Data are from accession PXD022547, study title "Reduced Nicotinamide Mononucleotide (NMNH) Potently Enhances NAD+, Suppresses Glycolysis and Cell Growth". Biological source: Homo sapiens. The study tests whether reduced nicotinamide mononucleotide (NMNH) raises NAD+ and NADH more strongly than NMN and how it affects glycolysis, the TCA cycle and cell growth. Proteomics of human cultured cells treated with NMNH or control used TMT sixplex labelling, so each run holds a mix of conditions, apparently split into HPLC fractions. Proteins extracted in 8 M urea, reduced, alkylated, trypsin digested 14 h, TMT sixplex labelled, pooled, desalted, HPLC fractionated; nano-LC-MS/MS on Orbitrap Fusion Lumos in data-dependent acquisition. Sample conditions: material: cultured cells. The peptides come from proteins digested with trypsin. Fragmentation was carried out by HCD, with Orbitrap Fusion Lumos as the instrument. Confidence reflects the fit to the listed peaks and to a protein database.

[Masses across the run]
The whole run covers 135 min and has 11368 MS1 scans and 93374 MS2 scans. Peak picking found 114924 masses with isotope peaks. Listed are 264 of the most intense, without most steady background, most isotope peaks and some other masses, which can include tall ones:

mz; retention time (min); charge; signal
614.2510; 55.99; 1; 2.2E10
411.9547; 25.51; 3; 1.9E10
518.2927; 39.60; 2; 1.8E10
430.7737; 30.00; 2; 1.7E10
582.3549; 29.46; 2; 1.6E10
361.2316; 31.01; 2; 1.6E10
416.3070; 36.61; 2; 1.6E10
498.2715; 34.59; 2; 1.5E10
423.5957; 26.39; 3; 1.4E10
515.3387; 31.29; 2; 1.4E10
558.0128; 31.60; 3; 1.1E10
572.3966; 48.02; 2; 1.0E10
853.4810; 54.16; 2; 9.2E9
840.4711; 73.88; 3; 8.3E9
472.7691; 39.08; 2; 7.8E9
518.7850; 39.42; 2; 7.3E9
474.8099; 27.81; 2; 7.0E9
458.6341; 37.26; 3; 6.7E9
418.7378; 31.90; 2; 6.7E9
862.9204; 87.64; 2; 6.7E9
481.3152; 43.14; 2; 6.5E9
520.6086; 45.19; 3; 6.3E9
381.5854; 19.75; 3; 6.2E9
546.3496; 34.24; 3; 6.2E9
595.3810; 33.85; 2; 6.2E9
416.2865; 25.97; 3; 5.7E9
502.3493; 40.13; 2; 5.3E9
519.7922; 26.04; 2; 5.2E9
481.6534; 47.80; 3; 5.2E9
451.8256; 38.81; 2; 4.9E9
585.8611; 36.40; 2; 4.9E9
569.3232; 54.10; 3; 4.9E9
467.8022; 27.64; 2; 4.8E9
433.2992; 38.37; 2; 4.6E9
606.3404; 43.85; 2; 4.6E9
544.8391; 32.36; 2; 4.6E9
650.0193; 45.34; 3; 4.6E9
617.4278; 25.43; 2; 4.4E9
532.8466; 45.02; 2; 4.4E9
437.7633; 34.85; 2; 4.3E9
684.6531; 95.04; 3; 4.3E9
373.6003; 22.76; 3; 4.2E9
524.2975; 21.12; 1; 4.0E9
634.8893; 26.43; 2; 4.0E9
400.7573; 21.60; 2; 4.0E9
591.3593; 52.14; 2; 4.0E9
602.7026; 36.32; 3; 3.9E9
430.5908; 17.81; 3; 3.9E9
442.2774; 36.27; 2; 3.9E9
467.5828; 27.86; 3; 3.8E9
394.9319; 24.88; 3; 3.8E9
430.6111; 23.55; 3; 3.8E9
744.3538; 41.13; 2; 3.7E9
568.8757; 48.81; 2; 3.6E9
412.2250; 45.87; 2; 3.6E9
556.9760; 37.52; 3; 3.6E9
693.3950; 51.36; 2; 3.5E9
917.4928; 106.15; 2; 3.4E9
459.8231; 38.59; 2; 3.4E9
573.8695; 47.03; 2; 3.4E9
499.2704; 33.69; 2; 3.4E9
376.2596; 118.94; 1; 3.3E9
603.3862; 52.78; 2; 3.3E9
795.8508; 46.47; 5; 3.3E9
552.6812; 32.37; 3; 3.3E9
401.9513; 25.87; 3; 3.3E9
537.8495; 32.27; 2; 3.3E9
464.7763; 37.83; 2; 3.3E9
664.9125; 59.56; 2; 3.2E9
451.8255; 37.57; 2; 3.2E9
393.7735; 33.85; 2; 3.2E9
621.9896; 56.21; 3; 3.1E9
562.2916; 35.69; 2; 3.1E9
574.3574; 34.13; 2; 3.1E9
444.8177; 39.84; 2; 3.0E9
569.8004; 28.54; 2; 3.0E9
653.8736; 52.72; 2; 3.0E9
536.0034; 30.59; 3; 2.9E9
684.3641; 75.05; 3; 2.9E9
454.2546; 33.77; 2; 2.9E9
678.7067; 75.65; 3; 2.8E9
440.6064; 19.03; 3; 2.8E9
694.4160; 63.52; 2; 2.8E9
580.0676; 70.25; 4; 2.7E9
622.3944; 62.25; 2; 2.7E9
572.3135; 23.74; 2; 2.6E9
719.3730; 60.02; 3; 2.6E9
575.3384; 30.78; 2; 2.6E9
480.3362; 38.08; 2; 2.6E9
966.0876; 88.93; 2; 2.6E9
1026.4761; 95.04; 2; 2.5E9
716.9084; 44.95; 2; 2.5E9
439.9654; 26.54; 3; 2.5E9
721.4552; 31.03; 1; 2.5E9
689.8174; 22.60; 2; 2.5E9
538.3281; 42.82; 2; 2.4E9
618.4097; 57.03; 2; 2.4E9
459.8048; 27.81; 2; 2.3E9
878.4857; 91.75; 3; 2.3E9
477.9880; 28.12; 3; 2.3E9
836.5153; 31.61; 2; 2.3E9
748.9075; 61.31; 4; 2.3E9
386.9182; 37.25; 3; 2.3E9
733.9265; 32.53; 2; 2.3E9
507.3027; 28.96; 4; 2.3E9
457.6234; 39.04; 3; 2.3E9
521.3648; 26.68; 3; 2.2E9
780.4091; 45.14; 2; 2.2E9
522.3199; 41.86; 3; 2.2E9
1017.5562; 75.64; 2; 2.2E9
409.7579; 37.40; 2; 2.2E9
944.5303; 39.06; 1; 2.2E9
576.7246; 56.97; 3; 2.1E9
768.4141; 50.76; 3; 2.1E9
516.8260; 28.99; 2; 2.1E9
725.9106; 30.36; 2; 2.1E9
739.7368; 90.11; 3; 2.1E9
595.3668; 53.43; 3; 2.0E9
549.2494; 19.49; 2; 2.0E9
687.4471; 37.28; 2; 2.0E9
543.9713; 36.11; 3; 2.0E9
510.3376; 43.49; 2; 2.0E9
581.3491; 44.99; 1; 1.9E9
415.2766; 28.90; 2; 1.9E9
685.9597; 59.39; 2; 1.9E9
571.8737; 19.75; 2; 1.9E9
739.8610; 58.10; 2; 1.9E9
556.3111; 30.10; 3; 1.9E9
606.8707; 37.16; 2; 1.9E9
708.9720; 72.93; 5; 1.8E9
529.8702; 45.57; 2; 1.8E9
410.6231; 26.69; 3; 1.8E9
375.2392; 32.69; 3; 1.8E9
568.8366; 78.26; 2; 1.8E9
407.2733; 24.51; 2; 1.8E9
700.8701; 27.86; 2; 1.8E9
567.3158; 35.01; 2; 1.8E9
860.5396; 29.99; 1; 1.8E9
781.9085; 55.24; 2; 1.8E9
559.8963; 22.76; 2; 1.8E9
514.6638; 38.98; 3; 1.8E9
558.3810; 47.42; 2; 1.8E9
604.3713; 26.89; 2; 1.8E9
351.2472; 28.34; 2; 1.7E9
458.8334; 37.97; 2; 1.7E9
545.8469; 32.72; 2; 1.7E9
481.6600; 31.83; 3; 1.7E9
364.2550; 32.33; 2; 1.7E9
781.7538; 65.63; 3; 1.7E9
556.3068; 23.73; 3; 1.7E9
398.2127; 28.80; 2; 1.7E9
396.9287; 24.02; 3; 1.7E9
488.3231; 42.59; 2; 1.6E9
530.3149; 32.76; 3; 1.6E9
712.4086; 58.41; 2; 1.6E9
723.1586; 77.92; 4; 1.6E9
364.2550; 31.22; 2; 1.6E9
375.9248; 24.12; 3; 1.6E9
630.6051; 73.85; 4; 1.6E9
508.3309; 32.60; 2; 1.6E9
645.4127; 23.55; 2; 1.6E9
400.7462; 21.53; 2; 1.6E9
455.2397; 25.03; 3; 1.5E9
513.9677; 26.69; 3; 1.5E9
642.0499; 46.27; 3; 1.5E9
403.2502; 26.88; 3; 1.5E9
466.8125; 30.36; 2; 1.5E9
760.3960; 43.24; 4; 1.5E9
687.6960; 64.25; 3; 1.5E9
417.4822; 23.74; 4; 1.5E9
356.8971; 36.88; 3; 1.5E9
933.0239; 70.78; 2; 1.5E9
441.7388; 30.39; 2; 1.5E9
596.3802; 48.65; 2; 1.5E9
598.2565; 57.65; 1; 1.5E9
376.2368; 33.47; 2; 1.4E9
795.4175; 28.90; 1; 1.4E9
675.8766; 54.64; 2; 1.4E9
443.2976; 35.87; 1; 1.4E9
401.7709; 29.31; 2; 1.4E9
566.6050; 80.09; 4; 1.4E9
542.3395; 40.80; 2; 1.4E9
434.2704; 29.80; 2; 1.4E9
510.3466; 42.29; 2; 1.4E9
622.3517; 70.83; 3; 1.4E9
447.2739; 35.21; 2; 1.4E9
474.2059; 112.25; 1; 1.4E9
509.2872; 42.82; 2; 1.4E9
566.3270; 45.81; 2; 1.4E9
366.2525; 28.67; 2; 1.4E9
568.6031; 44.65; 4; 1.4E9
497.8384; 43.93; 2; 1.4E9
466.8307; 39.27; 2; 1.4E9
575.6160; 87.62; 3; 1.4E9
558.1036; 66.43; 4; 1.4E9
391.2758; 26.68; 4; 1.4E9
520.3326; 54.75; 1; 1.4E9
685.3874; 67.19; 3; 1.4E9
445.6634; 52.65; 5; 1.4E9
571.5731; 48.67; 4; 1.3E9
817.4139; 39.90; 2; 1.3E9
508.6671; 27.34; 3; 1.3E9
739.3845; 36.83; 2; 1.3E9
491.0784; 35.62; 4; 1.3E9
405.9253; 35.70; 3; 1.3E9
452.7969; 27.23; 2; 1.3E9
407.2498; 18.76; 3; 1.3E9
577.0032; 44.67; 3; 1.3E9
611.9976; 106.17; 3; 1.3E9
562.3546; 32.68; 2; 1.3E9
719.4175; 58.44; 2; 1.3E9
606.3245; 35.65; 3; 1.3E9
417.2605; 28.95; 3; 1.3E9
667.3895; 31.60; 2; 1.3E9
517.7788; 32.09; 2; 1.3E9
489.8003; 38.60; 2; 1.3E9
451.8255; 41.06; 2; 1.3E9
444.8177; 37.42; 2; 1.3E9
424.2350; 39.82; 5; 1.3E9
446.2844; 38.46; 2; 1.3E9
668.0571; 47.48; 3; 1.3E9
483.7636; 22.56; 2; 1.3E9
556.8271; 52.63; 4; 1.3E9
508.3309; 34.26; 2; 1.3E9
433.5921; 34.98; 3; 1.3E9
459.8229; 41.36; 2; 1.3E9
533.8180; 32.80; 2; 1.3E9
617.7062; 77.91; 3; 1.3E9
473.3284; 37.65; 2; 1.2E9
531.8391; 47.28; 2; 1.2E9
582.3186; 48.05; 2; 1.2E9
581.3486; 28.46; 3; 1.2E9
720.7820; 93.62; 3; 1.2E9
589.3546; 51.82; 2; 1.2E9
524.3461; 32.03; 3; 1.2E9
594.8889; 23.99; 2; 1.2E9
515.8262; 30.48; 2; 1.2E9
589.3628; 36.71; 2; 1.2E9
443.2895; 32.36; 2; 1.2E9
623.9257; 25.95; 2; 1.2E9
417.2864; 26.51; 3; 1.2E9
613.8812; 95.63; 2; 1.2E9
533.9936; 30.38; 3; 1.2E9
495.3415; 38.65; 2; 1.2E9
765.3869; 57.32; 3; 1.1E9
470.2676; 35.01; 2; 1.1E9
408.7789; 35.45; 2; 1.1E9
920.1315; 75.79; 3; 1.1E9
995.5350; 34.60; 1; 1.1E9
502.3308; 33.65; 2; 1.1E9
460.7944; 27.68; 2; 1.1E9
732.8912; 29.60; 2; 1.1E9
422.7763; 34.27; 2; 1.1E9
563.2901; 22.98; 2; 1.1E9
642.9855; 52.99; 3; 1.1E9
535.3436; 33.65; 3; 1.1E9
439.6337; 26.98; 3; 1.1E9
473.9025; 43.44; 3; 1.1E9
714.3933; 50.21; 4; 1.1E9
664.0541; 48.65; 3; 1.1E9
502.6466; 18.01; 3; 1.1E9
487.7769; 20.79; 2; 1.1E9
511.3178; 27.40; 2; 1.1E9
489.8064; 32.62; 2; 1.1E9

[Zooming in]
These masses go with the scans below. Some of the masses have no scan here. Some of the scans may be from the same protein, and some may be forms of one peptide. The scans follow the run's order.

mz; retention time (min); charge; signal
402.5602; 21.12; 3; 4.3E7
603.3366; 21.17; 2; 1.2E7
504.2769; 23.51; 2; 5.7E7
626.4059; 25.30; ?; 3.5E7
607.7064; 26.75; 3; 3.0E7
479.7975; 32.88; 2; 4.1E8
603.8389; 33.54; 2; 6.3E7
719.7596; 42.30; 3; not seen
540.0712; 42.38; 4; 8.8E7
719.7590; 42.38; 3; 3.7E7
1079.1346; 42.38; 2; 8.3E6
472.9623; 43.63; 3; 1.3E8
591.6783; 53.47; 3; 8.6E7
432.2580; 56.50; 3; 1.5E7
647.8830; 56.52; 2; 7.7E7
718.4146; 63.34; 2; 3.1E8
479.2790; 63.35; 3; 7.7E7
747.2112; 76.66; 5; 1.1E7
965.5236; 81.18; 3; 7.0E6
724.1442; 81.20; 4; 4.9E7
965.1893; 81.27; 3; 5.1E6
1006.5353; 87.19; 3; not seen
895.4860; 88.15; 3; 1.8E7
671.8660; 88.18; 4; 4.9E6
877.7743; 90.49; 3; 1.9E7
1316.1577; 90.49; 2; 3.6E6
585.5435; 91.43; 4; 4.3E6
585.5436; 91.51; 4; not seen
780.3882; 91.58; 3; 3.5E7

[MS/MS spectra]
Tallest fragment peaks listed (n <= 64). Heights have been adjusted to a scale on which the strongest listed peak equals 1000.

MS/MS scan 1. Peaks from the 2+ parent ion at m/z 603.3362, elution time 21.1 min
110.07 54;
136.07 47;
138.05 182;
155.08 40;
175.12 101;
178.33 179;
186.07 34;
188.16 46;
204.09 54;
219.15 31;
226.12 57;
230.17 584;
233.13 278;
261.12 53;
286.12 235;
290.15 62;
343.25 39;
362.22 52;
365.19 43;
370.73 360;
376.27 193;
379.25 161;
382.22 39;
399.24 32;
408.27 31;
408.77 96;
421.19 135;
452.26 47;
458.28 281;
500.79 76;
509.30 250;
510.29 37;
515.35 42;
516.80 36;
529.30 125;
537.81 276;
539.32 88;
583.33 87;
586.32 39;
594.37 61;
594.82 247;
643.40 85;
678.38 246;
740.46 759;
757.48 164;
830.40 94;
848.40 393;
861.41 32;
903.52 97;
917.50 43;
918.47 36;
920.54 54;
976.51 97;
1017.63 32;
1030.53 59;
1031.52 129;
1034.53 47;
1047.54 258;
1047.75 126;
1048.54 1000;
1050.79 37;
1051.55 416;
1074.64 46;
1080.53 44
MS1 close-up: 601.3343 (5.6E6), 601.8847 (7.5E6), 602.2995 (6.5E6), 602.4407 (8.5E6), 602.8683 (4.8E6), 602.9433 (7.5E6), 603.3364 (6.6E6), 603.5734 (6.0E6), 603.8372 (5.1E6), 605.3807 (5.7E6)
Possible identities:
1) MGPYPQRK(tmt), 0.99
Source protein: Hypoxia up-regulated protein 1 (HYOU1, Q9Y4L1)
Peak labels: y4-NH3 (740.46); cleaved tag (230.17); y4-NH3^2 (370.73); y7^2 (537.81); y6^2 (509.30); precursor-NH3^2 (594.82); b3 (286.12); y1 (376.27); y4 (757.48); y4^2 (379.25); y7-NH3^2 (529.30); y5-NH3 (903.52); b7 (830.40); y3-NH3 (643.40); y6-NH3^2 (500.79); y5 (920.54); y5-NH3^2 (452.26); immonium Y (136.07); y2-NH3 (515.35); int(PQR) (382.22)

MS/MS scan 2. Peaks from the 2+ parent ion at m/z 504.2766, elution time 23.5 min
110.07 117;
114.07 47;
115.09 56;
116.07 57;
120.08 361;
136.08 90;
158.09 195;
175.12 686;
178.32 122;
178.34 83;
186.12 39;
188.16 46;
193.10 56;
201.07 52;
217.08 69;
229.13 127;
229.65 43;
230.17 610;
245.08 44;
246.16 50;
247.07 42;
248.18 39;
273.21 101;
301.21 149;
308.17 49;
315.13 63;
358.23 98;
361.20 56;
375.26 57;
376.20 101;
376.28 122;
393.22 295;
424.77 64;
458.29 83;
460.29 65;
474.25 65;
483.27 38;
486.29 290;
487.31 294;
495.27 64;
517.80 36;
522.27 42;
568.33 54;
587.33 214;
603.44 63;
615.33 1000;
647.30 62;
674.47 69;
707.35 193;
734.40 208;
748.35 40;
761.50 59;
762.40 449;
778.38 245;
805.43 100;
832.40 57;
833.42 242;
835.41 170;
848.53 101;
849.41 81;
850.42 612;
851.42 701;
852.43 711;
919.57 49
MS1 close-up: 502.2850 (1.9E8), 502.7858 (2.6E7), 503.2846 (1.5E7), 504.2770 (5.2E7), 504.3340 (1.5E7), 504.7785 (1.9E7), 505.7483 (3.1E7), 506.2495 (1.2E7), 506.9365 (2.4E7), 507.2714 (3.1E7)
Possible identities:
1) (tmt)-AGQEFAR, 0.99
Source protein: Protein O-glucosyltransferase 2 (POGLUT2, Q6UW63)
Peak labels: b4 (615.33); y1 (175.12); cleaved tag (230.17); b5 (762.40); immonium F (120.08); y3 (393.22); b3 (486.29); a4 (587.33); a5 (734.40); y1-NH3 (158.09); y6 (707.35); b1 (301.21); y2-NH3 (229.13); y3-NH3 (376.20); a1 (273.21); b2 (358.23); a3 (458.29); precursor-H2O^2 (495.27); int(GQE) (315.13); y2 (246.16); y4 (522.27)

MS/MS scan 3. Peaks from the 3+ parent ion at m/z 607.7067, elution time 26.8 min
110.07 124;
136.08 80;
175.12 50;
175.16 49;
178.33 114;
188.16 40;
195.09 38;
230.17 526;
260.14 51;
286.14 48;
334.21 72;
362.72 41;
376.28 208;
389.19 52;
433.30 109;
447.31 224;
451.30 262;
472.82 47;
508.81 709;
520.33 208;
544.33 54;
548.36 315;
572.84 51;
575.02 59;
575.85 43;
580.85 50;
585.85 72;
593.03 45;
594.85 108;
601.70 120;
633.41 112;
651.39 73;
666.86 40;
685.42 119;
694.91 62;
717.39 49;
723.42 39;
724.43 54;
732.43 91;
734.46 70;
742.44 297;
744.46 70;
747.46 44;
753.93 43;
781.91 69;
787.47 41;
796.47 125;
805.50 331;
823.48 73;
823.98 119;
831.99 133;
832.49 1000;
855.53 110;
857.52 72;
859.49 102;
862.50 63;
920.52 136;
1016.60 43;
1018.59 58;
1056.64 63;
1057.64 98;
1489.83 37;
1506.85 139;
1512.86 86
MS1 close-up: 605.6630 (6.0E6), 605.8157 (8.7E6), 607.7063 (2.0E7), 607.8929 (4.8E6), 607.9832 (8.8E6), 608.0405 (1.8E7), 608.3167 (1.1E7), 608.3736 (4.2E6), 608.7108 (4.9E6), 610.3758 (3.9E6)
Possible identities:
1) (tmt)-KAK(tmt)DDATLSGK(tmt), 0.95
Source protein: 28 kDa heat- and acid-stable phosphoprotein (PDAP1, Q13442)
Peak labels: b5^2 (508.81); cleaved tag (230.17); y6 (805.50); b4^2 (451.30); y1 (376.28); y3 (520.33); y7 (920.52); precursor-H2O^3 (601.70); y4 (633.41); y2 (433.30); b7^2 (594.85); y10^2 (732.43); b8^2 (651.39); b7-H2O^2 (585.85); y5 (734.46); b9^2 (694.91); b6^2 (544.33); b10^2 (723.42)

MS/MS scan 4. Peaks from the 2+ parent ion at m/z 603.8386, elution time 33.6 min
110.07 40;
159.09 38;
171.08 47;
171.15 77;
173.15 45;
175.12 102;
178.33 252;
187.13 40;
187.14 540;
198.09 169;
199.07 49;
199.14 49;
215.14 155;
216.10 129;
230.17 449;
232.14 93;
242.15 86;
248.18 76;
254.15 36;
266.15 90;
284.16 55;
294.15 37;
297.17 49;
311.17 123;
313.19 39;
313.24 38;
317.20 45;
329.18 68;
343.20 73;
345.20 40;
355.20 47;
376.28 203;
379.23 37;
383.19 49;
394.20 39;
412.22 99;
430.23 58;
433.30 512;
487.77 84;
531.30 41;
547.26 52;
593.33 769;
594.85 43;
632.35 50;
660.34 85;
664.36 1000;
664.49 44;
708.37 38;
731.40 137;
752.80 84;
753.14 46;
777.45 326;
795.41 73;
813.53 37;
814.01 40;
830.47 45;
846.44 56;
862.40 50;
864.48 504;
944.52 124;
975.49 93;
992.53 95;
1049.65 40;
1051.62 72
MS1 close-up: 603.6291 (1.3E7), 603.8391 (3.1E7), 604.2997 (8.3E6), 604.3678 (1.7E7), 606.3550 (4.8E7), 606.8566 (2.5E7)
Possible identities:
1) TLQSLAC(cam)GK(tmt), 0.99
Source protein: Cullin-4A (CUL4A, Q13619) (or a close relative)
Peak labels: y4 (664.36); y3 (593.33); a2 (187.14); y2 (433.30); y6 (864.48); cleaved tag (230.17); y5 (777.45); y1 (376.28); int(QS-H2O) (198.09); b2 (215.14); int(QS) (216.10); int(LQS-H2O) (311.17); b4-H2O (412.22); y7 (992.53); int(LQ) (242.15); y7-H2O^2 (487.77); b3 (343.20); int(LQS) (329.18); b4 (430.23)

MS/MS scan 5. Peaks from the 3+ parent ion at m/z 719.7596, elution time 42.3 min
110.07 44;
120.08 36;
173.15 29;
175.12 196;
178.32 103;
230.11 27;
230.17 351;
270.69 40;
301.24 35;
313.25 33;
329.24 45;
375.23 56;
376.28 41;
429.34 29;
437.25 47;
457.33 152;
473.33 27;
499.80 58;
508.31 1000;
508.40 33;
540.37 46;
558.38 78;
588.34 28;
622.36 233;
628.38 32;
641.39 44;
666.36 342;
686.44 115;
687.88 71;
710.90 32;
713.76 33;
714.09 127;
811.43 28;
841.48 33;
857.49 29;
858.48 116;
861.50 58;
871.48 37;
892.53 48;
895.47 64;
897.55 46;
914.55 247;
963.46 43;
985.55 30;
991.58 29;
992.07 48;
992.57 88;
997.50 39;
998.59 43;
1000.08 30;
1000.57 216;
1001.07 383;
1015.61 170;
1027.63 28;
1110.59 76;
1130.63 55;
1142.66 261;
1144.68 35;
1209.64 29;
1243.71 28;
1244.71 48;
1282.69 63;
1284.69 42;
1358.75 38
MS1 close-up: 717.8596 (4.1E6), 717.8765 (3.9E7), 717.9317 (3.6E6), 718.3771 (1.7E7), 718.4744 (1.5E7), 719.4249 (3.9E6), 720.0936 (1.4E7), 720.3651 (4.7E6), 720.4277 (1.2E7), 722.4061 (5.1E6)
Possible identities:
1) K(tmt)VTQLDLDGPK(tmt)ELSR, 0.95
Source protein: 28 kDa heat- and acid-stable phosphoprotein (PDAP1, Q13442)
Peak labels: y7^2 (508.31); cleaved tag (230.17); b8 (1142.66); b6 (914.55); y9^2 (622.36); y1 (175.12); y7 (1015.61); b2 (457.33); precursor-NH3^3 (714.09); b4 (686.44); b14^2+i (992.57); b3 (558.38); y7-NH3^2 (499.80); y3 (375.23); y8 (1130.63); b14^2 (992.07); b3-H2O (540.37); int(GPK(tmt)E) (641.39); y7-NH3 (998.59); b3-H2O^2 (270.69); y10 (1358.75); precursor-H2O^3 (713.76); a2 (429.34); b7 (1027.63); y9 (1243.71); int(TQ) (230.11)

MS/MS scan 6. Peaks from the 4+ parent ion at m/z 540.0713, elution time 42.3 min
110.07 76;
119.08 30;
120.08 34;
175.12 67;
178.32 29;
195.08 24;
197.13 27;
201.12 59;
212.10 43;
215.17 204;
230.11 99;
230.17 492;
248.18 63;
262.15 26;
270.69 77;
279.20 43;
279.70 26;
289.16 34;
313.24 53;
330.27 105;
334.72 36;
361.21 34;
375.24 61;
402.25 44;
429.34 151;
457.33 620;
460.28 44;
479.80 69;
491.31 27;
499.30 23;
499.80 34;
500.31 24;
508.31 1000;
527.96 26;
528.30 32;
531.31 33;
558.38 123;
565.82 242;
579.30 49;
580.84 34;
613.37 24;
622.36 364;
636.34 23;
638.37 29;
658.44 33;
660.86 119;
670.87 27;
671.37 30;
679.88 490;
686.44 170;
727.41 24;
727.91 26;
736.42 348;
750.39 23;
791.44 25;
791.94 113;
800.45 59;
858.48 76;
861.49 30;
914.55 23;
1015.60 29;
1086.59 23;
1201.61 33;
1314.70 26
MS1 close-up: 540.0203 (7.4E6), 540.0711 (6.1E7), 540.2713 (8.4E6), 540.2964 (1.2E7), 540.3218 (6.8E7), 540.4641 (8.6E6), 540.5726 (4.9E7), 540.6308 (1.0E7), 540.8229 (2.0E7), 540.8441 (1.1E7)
Same neutral mass as scan 5, in a different charge state and at about the same time. Shared peaks include scan 5's b3, b4, b6, y1, y3, y7, y7^2 and y9^2.
Possible identities:
1) K(tmt)VTQLDLDGPK(tmt)ELSR, 0.99
Source protein: 28 kDa heat- and acid-stable phosphoprotein (PDAP1, Q13442)
Peak labels: y7^2 (508.31); b2 (457.33); cleaved tag (230.17); y10^2 (679.88); y9^2 (622.36); y11^2 (736.42); y8^2 (565.82); b4 (686.44); a2 (429.34); b3 (558.38); y12-NH3^2 (791.94); a1 (330.27); int(TQ) (230.11); b3-H2O^2 (270.69); y6^2 (479.80); y1 (175.12); y3 (375.24); int(VT) (201.12); y12^2 (800.45); int(TQ-H2O) (212.10); b4-H2O^2 (334.72); y7-NH3^2 (499.80); a4 (658.44); y10-NH3^2 (671.37); y7 (1015.60); y10-H2O^2 (670.87); y2 (262.15); y11-NH3^2 (727.91); y12-H2O^2 (791.44); y11-H2O^2 (727.41); y7-H2O^2 (499.30); b6 (914.55)

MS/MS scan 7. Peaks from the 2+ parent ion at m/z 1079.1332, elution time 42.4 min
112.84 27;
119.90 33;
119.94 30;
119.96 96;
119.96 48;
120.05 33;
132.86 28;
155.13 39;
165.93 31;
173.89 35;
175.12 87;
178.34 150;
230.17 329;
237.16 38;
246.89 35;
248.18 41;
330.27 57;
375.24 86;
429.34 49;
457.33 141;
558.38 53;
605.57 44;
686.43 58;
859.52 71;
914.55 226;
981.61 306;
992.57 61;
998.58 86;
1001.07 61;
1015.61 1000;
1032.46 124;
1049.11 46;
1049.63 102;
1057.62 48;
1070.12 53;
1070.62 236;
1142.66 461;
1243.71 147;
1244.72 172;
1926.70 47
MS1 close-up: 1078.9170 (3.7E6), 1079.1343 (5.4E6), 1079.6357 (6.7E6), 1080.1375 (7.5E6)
The same neutral mass as scan 6, at another charge and at about the same time. Recurring here: that scan's b2, b3, b4, b6, y1, y3 and y7.
Possible identities:
1) K(tmt)VTQLDLDGPK(tmt)ELSR, 0.80
Source protein: 28 kDa heat- and acid-stable phosphoprotein (PDAP1, Q13442), if the peptide is right
Peak labels: y7 (1015.61); b8 (1142.66); cleaved tag (230.17); precursor-NH3^2 (1070.62); b6 (914.55); y9+i (1244.72); y9 (1243.71); b2 (457.33); y1 (175.12); y7-NH3 (998.58); y3 (375.24); b4 (686.43); a1 (330.27); precursor-H2O^2 (1070.12); b3 (558.38); a2 (429.34)

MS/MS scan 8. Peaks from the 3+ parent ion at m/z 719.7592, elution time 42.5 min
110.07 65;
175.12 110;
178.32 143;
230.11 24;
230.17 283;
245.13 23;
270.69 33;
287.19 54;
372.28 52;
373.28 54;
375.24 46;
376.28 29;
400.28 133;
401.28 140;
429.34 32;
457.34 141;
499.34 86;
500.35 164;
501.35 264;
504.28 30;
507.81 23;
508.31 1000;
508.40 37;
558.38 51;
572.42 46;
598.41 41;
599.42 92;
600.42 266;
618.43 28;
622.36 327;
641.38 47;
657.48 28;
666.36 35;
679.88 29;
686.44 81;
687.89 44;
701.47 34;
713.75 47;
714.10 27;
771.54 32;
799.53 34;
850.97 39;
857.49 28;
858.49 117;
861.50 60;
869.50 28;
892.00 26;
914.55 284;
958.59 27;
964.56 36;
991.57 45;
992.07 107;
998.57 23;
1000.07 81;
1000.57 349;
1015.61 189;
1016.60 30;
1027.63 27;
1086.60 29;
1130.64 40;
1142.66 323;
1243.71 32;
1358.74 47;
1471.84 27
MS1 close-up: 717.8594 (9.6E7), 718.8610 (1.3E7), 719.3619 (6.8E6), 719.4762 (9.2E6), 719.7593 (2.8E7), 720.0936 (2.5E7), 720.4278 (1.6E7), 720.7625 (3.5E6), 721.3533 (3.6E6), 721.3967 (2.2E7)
The same neutral mass as scan 6, in a different charge state and at about the same time. Shared peaks include that scan's b4, b6, y1, y3, y7, y7^2, y9^2 and y10^2.
Possible identities:
1) K(tmt)VTQLDLDGPK(tmt)ELSR, 0.95
Source protein: 28 kDa heat- and acid-stable phosphoprotein (PDAP1, Q13442)
Peak labels: y7^2 (508.31); y9^2 (622.36); b8 (1142.66); b6 (914.55); cleaved tag (230.17); y7 (1015.61); b2 (457.34); y1 (175.12); b14^2 (992.07); b4 (686.44); b3 (558.38); y10 (1358.74); precursor-H2O^3 (713.75); int(GPK(tmt)E) (641.38); y3 (375.24); y8 (1130.64); y13^2 (850.97); b5 (799.53); b3-H2O^2 (270.69); y9 (1243.71); a2 (429.34); y4 (504.28); y10^2 (679.88); y11 (1471.84); b7 (1027.63); y6 (958.59); y14-NH3^2 (892.00); int(TQ) (230.11); y2-NH3 (245.13); y7-NH3 (998.57)

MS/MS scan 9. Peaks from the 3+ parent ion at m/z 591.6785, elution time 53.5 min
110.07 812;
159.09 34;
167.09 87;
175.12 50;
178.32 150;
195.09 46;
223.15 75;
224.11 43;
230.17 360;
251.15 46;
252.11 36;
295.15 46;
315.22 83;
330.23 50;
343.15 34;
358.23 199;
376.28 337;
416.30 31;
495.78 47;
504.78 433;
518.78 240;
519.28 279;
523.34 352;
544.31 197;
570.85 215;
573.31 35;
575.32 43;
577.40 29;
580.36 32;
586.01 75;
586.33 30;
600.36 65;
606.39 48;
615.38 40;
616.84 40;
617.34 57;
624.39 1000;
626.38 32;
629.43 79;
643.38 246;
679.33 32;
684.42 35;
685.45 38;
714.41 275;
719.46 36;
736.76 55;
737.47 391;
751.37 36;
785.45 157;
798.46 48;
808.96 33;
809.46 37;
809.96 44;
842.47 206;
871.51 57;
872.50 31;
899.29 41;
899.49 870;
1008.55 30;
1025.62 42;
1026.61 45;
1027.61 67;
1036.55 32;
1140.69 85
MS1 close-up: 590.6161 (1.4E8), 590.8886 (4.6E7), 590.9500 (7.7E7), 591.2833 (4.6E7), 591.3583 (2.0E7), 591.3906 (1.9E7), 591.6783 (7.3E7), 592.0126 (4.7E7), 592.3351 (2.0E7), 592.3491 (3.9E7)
Possible identities:
1) (tmt)-QWVAAGGHITFK(tmt), 0.99
Source protein: RNA-binding protein 12 (RBM12, Q9NTZ6)
Peak labels: y3 (624.39); b7 (899.49); immonium H (110.07); y4 (737.47); cleaved tag (230.17); y2 (523.34); y1 (376.28); b8^2+i (519.28); b4 (714.41); b3 (643.38); b8^2 (518.78); b6 (842.47); b1 (358.23); b2 (544.31); b5 (785.45); int(GH-CO) (167.09); int(HI-CO) (223.15); b10-H2O^2+i (617.34); a1 (330.23); y3-H2O (606.39); int(GH) (195.09); int(HI) (251.15); b9^2 (575.32); b10-H2O^2 (616.84); a3 (615.38); int(GGH) (252.11); y4-H2O (719.46); immonium W (159.09); b8 (1036.55); a8 (1008.55)

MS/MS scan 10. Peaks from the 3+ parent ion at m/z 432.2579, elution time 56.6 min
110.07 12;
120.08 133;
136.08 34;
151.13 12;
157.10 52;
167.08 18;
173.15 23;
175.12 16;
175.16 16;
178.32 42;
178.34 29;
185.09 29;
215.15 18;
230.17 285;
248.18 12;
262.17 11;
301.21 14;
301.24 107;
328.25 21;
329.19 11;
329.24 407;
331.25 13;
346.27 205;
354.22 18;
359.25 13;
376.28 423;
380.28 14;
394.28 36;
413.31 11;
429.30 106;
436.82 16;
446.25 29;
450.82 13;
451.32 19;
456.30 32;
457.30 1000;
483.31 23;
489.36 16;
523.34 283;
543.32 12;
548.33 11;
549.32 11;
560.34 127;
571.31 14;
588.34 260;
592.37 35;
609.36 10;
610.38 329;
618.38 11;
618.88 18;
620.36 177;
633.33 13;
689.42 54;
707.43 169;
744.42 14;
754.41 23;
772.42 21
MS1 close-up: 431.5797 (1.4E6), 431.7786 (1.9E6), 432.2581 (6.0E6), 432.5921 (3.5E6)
Possible identities:
1) (tmt)-VQMPSFK(tmt), 0.99
Source protein: Protein AHNAK2 (AHNAK2, Q8IVF2)
Peak labels: b2 (457.30); y1 (376.28); b1 (329.24); y3 (610.38); cleaved tag (230.17); y2 (523.34); b3 (588.34); y4 (707.43); immonium F (120.08); a3 (560.34); a1 (301.24); a2 (429.30); y4-H2O (689.42); int(PS-CO) (157.10); y3-H2O (592.37); int(PS) (185.09); b5-H2O (754.41); b5 (772.42); int(PS-H2O) (167.08); y4^2 (354.22); a5 (744.42); b3-NH3 (571.31); y1-NH3 (359.25); y2^2 (262.17)

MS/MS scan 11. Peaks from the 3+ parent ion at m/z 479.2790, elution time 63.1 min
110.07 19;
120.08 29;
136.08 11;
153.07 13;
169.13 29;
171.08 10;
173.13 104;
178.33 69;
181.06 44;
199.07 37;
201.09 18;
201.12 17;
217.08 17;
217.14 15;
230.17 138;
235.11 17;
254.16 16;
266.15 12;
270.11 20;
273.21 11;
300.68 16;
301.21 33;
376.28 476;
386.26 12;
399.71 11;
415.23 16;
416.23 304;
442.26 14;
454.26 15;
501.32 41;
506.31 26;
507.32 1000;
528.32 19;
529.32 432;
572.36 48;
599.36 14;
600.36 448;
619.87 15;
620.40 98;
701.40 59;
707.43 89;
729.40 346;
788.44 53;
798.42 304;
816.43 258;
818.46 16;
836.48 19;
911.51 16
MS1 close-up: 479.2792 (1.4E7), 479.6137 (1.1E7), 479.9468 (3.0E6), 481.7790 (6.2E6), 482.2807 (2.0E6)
Possible identities:
1) (tmt)-QELESLMK(tmt), 0.99
Source protein: Leucine zipper putative tumor suppressor 1 (LZTS1, Q9Y250)
Peak labels: y2 (507.32); y1 (376.28); b3 (600.36); b4 (729.40); b5-H2O (798.42); b5 (816.43); cleaved tag (230.17); int(SL-CO) (173.13); y3 (620.40); y4 (707.43); a4 (701.40); a5 (788.44); a3 (572.36); int(ES-H2O) (199.07); y5 (836.48); int(SL) (201.12); int(ES) (217.08); b6-H2O (911.51); y5-H2O (818.46); y2^2 (254.16)

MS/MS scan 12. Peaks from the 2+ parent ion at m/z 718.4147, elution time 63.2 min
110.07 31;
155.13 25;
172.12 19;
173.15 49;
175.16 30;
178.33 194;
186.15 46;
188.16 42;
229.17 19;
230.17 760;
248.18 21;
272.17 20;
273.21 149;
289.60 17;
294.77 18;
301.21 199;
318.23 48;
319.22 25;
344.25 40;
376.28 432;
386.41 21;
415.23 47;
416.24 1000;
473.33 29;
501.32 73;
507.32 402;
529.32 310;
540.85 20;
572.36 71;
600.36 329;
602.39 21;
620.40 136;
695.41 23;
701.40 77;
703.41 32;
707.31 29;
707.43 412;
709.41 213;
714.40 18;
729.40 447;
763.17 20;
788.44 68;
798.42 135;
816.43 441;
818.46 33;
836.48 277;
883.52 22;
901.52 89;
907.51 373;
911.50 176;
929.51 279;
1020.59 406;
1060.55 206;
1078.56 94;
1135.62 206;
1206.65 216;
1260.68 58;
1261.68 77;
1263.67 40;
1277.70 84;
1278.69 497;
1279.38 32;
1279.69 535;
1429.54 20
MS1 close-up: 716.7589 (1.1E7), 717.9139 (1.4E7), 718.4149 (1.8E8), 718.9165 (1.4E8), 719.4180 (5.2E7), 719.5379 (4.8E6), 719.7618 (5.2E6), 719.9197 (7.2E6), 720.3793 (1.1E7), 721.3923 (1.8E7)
Same neutral mass as scan 11, in a different charge state and at about the same time. Shared peaks include scan 11's b3, b4, b5, y1, y2, y3, y4 and y5.
Possible identities:
1) (tmt)-QELESLMK(tmt), 0.99
Source protein: Leucine zipper putative tumor suppressor 1 (LZTS1, Q9Y250)
Peak labels: cleaved tag (230.17); b4 (729.40); b5 (816.43); y1 (376.28); y4 (707.43); y2 (507.32); b3 (600.36); b6 (929.51); y5 (836.48); precursor-H2O^2 (709.41); b7 (1060.55); b6-H2O (911.50); y3 (620.40); b5-H2O (798.42); a6 (901.52); a4 (701.40); a3 (572.36); a5 (788.44); y5-H2O (818.46); y3-H2O (602.39)

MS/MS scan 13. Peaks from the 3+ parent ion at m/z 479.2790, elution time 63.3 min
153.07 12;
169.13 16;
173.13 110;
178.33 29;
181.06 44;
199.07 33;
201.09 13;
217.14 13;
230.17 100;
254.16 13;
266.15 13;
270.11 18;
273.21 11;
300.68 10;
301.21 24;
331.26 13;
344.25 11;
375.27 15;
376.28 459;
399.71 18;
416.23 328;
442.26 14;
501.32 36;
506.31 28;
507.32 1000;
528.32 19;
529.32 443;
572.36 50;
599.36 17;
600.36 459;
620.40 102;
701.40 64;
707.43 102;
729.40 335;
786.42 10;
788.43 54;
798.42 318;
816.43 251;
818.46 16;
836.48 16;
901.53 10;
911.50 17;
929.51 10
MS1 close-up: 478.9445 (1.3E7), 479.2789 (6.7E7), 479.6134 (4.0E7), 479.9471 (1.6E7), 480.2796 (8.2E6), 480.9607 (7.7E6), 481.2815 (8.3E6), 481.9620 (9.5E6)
The same precursor as scan 11 and at about the same time. The peaks in common include scan 11's b4, b5, y1, y2, y2^2, y3, y4 and y5.
Possible identities:
1) (tmt)-QELESLMK(tmt), 0.99
Source protein: Leucine zipper putative tumor suppressor 1 (LZTS1, Q9Y250)
Peak labels: y2 (507.32); y1 (376.28); b3 (600.36); b4 (729.40); b5-H2O (798.42); b5 (816.43); y3 (620.40); y4 (707.43); cleaved tag (230.17); a4 (701.40); a5 (788.43); a3 (572.36); b6-H2O (911.50); y5-H2O (818.46); y5 (836.48); y2^2 (254.16); b6 (929.51)

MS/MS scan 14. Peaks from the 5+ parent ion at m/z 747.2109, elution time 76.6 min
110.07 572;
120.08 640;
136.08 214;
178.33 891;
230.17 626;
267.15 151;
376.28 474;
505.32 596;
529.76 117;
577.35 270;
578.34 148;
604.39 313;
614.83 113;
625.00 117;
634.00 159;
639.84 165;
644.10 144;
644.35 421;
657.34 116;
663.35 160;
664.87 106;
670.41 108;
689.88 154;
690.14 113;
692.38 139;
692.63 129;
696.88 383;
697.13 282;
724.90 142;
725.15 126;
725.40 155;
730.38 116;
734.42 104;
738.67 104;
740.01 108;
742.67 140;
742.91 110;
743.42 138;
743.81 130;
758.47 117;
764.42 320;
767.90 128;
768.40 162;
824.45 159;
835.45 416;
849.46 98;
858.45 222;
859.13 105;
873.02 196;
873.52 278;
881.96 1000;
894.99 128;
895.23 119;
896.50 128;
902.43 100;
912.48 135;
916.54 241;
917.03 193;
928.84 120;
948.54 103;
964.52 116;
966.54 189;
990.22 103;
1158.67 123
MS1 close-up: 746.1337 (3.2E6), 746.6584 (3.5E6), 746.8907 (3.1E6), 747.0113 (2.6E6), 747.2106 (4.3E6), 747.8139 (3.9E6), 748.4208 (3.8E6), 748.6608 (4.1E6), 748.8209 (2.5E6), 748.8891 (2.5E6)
Possible identities:
1) (tmt)-LEEEGDRVITYLDHSTQK(tmt)PLIAC(cam)VEK(tmt) isolated at M+1, 0.98
Source protein: Cullin-4A (CUL4A, Q13619)
Peak labels: b13^2 (881.96); cleaved tag (230.17); y2 (505.32); immonium H (110.07); y1 (376.28); y5 (835.45); y4 (764.42); y3 (604.39); y11^2+i (873.52); y12^2 (916.54); b18^3 (858.45); immonium Y (136.08); y11^2 (873.02); b11^2+i (768.40); b12^2 (824.45); b14^3 (634.00); b11^2 (767.90); y8 (1158.67); y9^2 (758.47); b4 (730.38); y6 (948.54); b6 (902.43)

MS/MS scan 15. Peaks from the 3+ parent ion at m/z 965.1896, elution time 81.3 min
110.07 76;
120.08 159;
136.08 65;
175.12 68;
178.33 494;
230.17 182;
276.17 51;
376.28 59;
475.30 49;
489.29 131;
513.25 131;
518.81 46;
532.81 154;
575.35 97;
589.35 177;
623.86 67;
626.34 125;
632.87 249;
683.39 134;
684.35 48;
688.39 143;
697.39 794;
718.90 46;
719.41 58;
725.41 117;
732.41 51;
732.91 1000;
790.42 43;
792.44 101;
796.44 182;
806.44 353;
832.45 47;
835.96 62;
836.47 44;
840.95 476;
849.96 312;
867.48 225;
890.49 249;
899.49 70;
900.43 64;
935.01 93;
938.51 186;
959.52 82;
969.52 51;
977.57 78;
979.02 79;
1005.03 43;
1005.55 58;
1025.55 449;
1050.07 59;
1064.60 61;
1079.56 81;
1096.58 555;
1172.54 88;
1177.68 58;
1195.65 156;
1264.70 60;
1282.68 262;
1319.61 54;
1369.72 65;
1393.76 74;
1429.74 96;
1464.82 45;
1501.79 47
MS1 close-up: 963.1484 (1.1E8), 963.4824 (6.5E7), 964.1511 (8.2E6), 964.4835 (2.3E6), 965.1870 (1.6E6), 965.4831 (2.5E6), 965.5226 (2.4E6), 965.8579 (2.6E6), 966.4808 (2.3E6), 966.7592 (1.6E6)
Possible identities:
1) (tmt)-K(tmt)NFESLSEAFSVASAAAVLSHNR, 0.99
Source protein: Dolichyl-diphosphooligosaccharide--protein glycosyltransferase subunit 2 (RPN2, P04844)
Peak labels: b9^2 (732.91); b8^2 (697.39); y11 (1096.58); b11-H2O^2 (840.95); y10 (1025.55); b10^2 (806.44); b11^2 (849.96); y13 (1282.68); b12-H2O^2 (890.49); b7^2 (632.87); y8 (867.48); y9 (938.51); cleaved tag (230.17); y7 (796.44); b6^2 (589.35); immonium F (120.08); y12 (1195.65); b5^2 (532.81); b8-H2O^2 (688.39); y4 (513.25); b4^2 (489.29); y5 (626.34); y6 (725.41); y14 (1429.74); b13^2 (935.01); precursor-NH3^3 (959.52); y11-NH3 (1079.56); b4 (977.57); immonium H (110.07); b12^2 (899.49); y1 (175.12); b7-H2O^2 (623.86); b14-H2O^2 (969.52); b9 (1464.82)

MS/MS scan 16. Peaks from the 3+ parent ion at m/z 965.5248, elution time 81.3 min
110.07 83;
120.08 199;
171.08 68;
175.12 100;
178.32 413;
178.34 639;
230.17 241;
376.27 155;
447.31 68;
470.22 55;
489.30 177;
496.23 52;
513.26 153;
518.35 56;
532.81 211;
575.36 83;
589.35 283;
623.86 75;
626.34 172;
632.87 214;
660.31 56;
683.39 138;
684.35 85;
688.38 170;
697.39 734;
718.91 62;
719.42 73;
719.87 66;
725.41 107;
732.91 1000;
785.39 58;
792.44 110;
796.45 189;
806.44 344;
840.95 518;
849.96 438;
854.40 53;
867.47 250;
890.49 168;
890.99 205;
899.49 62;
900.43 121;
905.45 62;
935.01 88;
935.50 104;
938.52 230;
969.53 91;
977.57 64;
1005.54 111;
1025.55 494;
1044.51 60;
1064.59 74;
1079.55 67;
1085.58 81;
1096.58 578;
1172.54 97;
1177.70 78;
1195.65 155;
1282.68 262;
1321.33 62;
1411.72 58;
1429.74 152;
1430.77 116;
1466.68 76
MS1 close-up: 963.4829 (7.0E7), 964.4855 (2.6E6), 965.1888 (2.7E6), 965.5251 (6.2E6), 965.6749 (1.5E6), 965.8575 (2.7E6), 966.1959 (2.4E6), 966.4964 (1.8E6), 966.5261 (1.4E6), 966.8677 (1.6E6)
Possible identities:
1) (tmt)-K(tmt)NFESLSEAFSVASAAAVLSHNR isolated at M+1, 0.99
Source protein: Dolichyl-diphosphooligosaccharide--protein glycosyltransferase subunit 2 (RPN2, P04844)
Peak labels: b9^2 (732.91); b8^2 (697.39); y11 (1096.58); b11-H2O^2 (840.95); y10 (1025.55); b11^2 (849.96); b10^2 (806.44); b6^2 (589.35); y13 (1282.68); y8 (867.47); cleaved tag (230.17); y9 (938.52); b7^2 (632.87); b5^2 (532.81); b12-NH3^2 (890.99); immonium F (120.08); y7 (796.45); b4^2 (489.30); y5 (626.34); b8-H2O^2 (688.38); b12-H2O^2 (890.49); y12 (1195.65); y4 (513.26); y14 (1429.74); b15-NH3^2 (1005.54); y6 (725.41); y1 (175.12); b14-H2O^2 (969.53); b13^2 (935.01); immonium H (110.07); b6 (1177.70); b7-H2O^2 (623.86); y11-NH3 (1079.55); b4 (977.57); b12^2 (899.49); y4-NH3 (496.23)

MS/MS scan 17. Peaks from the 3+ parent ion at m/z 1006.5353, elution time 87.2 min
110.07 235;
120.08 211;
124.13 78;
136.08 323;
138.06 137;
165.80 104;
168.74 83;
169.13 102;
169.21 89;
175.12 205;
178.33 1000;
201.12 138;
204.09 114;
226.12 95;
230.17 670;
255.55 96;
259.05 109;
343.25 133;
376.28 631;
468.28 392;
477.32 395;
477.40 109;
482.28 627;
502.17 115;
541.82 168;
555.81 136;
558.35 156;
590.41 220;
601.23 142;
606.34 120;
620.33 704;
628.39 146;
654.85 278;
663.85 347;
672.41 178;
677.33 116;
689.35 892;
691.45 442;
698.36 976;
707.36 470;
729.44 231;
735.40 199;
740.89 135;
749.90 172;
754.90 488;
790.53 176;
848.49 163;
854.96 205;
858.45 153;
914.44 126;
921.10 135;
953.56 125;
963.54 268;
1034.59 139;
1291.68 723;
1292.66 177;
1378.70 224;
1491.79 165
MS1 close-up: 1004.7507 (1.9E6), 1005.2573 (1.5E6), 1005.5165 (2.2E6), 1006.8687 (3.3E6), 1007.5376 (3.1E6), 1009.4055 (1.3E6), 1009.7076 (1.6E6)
Possible identities:
1) (tmt)-LDLTGPHFESSILSPC(cam)EDVTLTK(tmt), 0.99
Source protein: Protein AHNAK2 (AHNAK2, Q8IVF2)
Peak labels: b11-H2O^2 (698.36); y9 (1291.68); b9^2 (620.33); cleaved tag (230.17); y1 (376.28); b7^2 (482.28); b12-H2O^2 (754.90); b11^2 (707.36); y4 (691.45); y2 (477.32); b10^2 (663.85); b10-H2O^2 (654.85); b7 (963.54); immonium H (110.07); b5 (729.44); y10 (1378.70); y3 (590.41); immonium F (120.08); b14-H2O^2 (854.96); b4 (672.41); y5 (790.53); y11 (1491.79); int(PC(cam)EDV) (601.23); y7 (1034.59); int(SI) (201.12); b8^2 (555.81); b1 (343.25)

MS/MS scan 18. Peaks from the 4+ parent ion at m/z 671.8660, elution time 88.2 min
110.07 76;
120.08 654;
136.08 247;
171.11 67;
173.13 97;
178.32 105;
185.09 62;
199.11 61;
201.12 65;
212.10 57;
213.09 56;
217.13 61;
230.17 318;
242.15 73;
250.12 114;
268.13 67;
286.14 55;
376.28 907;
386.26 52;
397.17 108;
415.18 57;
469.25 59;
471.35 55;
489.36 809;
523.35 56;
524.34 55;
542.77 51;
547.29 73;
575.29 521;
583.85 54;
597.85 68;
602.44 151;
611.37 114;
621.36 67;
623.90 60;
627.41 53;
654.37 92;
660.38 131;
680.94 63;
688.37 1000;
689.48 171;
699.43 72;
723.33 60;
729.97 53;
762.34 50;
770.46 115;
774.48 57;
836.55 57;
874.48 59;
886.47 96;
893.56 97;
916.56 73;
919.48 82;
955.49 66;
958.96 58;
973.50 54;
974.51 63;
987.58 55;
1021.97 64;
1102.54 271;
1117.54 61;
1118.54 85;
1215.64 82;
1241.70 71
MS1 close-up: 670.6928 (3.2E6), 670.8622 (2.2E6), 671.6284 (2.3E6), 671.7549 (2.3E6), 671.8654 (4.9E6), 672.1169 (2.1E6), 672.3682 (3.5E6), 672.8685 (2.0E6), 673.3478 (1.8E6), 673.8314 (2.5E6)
Possible identities:
1) (tmt)-ESEIPTSEIQTPSYGFSLLK(tmt), 0.99
Source protein: Protein AHNAK2 (AHNAK2, Q8IVF2)
Peak labels: b4 (688.37); y1 (376.28); y2 (489.36); immonium F (120.08); b3 (575.29); cleaved tag (230.17); b8 (1102.54); immonium Y (136.08); y4 (689.48); y3 (602.44); a4 (660.38); y6 (893.56); int(SL-CO) (173.13); b6 (886.47); b9 (1215.64); int(IQ) (242.15); a3 (547.29); int(PTS-H2O) (268.13); int(PT-CO) (171.11); b7-H2O (955.49); int(SL) (201.12); b7+i (974.51); int(PS) (185.09); int(PT) (199.11); int(PTSE) (415.18); y5 (836.55); int(PTS) (286.14); y2-H2O (471.35); b7 (973.50)

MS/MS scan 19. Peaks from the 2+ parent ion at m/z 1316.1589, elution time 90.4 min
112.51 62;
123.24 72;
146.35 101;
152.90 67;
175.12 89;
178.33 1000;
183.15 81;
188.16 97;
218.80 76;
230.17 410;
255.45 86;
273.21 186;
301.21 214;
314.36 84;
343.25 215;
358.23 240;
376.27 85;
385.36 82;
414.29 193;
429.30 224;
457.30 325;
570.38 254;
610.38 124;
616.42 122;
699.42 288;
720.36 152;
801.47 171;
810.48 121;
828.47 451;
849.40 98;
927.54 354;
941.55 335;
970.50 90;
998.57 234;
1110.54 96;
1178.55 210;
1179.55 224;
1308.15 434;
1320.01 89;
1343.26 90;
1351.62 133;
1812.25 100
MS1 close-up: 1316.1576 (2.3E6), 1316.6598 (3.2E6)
Possible identities:
1) (tmt)-AGVLEELGPWGDSLEETGAATGSR, 0.99
Source protein: Protein AHNAK2 (AHNAK2, Q8IVF2)
Peak labels: b6 (828.47); cleaved tag (230.17); b7 (941.55); b3 (457.30); b5 (699.42); b4 (570.38); b2 (358.23); b8 (998.57); a3 (429.30); y12+i (1179.55); b1 (301.21); y12 (1178.55); a1 (273.21); y8 (720.36); y9 (849.40); y1 (175.12)

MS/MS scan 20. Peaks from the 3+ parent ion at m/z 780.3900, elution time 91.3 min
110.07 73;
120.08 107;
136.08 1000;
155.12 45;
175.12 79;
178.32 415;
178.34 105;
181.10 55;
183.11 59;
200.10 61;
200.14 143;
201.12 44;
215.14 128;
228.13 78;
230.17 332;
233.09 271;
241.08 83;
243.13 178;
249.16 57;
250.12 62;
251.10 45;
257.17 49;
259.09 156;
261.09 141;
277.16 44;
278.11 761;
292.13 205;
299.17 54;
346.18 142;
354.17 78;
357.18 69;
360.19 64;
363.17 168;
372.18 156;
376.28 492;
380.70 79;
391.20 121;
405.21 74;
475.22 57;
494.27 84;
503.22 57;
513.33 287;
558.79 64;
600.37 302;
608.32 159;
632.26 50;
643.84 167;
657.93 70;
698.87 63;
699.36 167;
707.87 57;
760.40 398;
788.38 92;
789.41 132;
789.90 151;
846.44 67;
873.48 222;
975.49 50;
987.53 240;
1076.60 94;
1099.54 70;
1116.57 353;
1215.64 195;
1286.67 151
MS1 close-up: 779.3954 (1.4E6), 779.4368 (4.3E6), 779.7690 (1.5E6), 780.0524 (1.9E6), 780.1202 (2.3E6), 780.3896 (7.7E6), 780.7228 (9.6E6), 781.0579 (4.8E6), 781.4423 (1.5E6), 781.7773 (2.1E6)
Possible identities:
1) YNLEELYQAVENLC(cam)SHK(tmt), 0.99
Source protein: Cullin-4A (CUL4A, Q13619)
Peak labels: immonium Y (136.08); b2 (278.11); y1 (376.28); y4 (760.40); y7 (1116.57); cleaved tag (230.17); y3 (600.37); y2 (513.33); y6 (987.53); y5 (873.48); int(YQ) (292.13); y8 (1215.64); int(LE) (243.13); int(YQA) (363.17); y9^2 (643.84); y10-NH3^2 (699.36); y8^2 (608.32); int(EE) (259.09); int(LEE) (372.18); y11^2+i (789.90); y9 (1286.67); int(NL-CO) (200.14); b2-NH3 (261.09); y11^2 (789.41); int(LE-CO) (215.14); b3 (391.20); y6^2 (494.27); int(EE-H2O) (241.08); y4^2 (380.70); int(NL) (228.13); int(LEE-H2O) (354.17); int(LYQ) (405.21); immonium H (110.07); y7-NH3 (1099.54); int(NLE) (357.18); y7^2 (558.79); y10-H2O^2 (698.87); a2 (250.12); int(QA) (200.10); b4-NH3 (503.22); int(LY-CO) (249.16); y10^2 (707.87); int(QAV) (299.17); b5-NH3 (632.26); y2^2 (257.17); int(LY) (277.16)

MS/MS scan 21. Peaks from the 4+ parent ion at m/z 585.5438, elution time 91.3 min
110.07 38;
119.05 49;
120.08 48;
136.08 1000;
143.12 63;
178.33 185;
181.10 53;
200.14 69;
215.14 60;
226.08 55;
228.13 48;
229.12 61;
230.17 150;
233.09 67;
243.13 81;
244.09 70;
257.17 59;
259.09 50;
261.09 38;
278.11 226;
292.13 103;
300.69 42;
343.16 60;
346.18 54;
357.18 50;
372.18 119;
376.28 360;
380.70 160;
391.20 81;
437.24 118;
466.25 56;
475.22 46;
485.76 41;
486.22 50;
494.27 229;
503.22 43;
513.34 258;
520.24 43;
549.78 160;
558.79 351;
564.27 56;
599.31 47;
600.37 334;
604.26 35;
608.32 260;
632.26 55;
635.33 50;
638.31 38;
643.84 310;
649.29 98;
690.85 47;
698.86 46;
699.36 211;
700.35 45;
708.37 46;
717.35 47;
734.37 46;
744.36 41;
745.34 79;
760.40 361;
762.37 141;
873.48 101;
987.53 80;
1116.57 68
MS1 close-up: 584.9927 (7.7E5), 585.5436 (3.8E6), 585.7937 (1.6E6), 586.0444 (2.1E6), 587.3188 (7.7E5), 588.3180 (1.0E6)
Same neutral mass as scan 20, in a different charge state and at about the same time. The peaks in common include that scan's y4^2, y5, y6, y6^2, y7, y7^2, y8^2 and y9^2.
Possible identities:
1) YNLEELYQAVENLC(cam)SHK(tmt), 0.99
Source protein: Cullin-4A (CUL4A, Q13619)
Peak labels: immonium Y (136.08); y4 (760.40); y1 (376.28); y7^2 (558.79); y3 (600.37); y9^2 (643.84); y8^2 (608.32); y2 (513.34); y6^2 (494.27); b2 (278.11); y10-NH3^2 (699.36); y4^2 (380.70); y7-H2O^2 (549.78); cleaved tag (230.17); b6 (762.37); int(LEE) (372.18); y5^2 (437.24); int(YQ) (292.13); y5 (873.48); b5 (649.29); b3 (391.20); int(LE) (243.13); y6 (987.53); b6-NH3 (745.34); int(EN) (244.09); int(NL-CO) (200.14); y7 (1116.57); int(VE) (229.12); int(LE-CO) (215.14); int(VEN) (343.16); y2^2 (257.17); int(EN-H2O) (226.08); b5-NH3 (632.26); y9-NH3^2 (635.33); int(EE) (259.09); int(NLE) (357.18); int(NLEE) (486.22); int(NL) (228.13); y10-H2O^2 (698.86); a6 (734.37); b4 (520.24); b4-NH3 (503.22); y3^2 (300.69); b6-H2O (744.36); y6-NH3^2 (485.76); immonium H (110.07); b2-NH3 (261.09)

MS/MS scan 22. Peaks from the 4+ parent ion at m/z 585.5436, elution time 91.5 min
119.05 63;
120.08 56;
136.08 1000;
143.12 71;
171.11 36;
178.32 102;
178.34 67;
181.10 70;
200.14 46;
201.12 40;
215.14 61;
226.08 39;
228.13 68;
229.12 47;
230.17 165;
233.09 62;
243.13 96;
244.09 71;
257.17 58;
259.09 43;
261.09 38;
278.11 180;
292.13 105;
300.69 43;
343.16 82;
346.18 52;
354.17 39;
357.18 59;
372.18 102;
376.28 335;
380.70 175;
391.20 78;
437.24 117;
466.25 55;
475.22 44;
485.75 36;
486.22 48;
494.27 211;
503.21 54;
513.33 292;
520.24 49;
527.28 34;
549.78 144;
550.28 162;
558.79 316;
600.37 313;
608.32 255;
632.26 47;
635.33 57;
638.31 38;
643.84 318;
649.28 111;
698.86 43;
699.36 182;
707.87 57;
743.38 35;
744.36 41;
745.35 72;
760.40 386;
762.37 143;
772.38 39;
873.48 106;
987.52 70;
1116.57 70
The same precursor as scan 21 and at about the same time. Shared peaks include scan 21's y5, y5^2, y6, y6^2, y7, y7^2, y8^2 and y9^2.
Possible identities:
1) YNLEELYQAVENLC(cam)SHK(tmt), 0.99
Source protein: Cullin-4A (CUL4A, Q13619)
Peak labels: immonium Y (136.08); y4 (760.40); y1 (376.28); y9^2 (643.84); y7^2 (558.79); y3 (600.37); y2 (513.33); y8^2 (608.32); y6^2 (494.27); y10-NH3^2 (699.36); b2 (278.11); y4^2 (380.70); cleaved tag (230.17); y7-H2O^2+i (550.28); y7-H2O^2 (549.78); b6 (762.37); y5^2 (437.24); b5 (649.28); y5 (873.48); int(YQ) (292.13); int(LEE) (372.18); int(LE) (243.13); int(VEN) (343.16); b3 (391.20); b6-NH3 (745.35); int(EN) (244.09); int(AV-CO) (143.12); y7 (1116.57); y6 (987.52); int(NL) (228.13); int(LE-CO) (215.14); int(NLE) (357.18); y2^2 (257.17); y9-NH3^2 (635.33); y10^2 (707.87); b4-NH3 (503.21); b4 (520.24); int(NLEE) (486.22); int(VE) (229.12); b5-NH3 (632.26); int(NL-CO) (200.14); int(EE) (259.09); y3^2 (300.69); y10-H2O^2 (698.86); b6-H2O (744.36); int(VE-CO) (201.12); int(LEE-H2O) (354.17); int(EN-H2O) (226.08); b2-NH3 (261.09); int(AV) (171.11); y6-NH3^2 (485.75); y4-NH3 (743.38)

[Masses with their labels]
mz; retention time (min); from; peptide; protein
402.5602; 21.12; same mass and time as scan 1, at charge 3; MGPYPQRK(tmt); HYOU1
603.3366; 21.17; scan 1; MGPYPQRK(tmt); HYOU1
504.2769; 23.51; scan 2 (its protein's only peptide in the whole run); (tmt)-AGQEFAR; POGLUT2 (rests on one peptide)
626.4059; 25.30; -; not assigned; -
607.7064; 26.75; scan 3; (tmt)-KAK(tmt)DDATLSGK(tmt); PDAP1
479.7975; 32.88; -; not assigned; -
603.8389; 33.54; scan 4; TLQSLAC(cam)GK(tmt); CUL4A (or a close relative)
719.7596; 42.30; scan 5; K(tmt)VTQLDLDGPK(tmt)ELSR; PDAP1
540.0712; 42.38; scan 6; K(tmt)VTQLDLDGPK(tmt)ELSR; PDAP1
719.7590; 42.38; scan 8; K(tmt)VTQLDLDGPK(tmt)ELSR; PDAP1
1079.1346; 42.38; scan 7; K(tmt)VTQLDLDGPK(tmt)ELSR (uncertain); PDAP1, if the peptide is right
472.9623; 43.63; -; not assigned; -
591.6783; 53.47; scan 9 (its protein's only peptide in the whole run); (tmt)-QWVAAGGHITFK(tmt); RBM12 (rests on one peptide)
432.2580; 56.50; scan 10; (tmt)-VQMPSFK(tmt); AHNAK2
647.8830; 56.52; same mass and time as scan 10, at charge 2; (tmt)-VQMPSFK(tmt); AHNAK2
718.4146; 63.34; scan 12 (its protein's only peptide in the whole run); (tmt)-QELESLMK(tmt); LZTS1 (rests on one peptide)
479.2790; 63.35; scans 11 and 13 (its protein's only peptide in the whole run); (tmt)-QELESLMK(tmt); LZTS1 (rests on one peptide)
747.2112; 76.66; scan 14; (tmt)-LEEEGDRVITYLDHSTQK(tmt)PLIAC(cam)VEK(tmt) isolated at M+1; CUL4A
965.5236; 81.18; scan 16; (tmt)-K(tmt)NFESLSEAFSVASAAAVLSHNR isolated at M+1; RPN2
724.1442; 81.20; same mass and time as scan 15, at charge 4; (tmt)-K(tmt)NFESLSEAFSVASAAAVLSHNR; RPN2
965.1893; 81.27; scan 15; (tmt)-K(tmt)NFESLSEAFSVASAAAVLSHNR; RPN2
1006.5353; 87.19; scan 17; (tmt)-LDLTGPHFESSILSPC(cam)EDVTLTK(tmt); AHNAK2
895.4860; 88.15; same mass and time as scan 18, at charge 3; (tmt)-ESEIPTSEIQTPSYGFSLLK(tmt); AHNAK2
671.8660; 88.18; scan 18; (tmt)-ESEIPTSEIQTPSYGFSLLK(tmt); AHNAK2
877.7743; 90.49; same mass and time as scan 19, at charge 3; (tmt)-AGVLEELGPWGDSLEETGAATGSR; AHNAK2
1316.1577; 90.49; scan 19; (tmt)-AGVLEELGPWGDSLEETGAATGSR; AHNAK2
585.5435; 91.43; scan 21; YNLEELYQAVENLC(cam)SHK(tmt); CUL4A
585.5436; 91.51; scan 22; YNLEELYQAVENLC(cam)SHK(tmt); CUL4A
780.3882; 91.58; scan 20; YNLEELYQAVENLC(cam)SHK(tmt); CUL4A

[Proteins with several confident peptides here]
- Scans 3, 5, 6 and 8: 2 peptides of 28 kDa heat- and acid-stable phosphoprotein (PDAP1, Q13442). These scans cover residues 95-109 and 162-172 of its 181 residues. Scan 7 may belong here too.
- Scans 4, 14, 20, 21 and 22: 3 peptides of Cullin-4A (CUL4A, Q13619). These scans cover residues 81-97, 267-292 and 627-635 of its 759 residues. 1 of the peptides could also come from a close relative.
- Scans 10, 17, 18 and 19: 4 peptides of Protein AHNAK2 (AHNAK2, Q8IVF2). These scans cover residues 353-376, 1579-1585, 4772-4794 and 5503-5522 of its 5795 residues.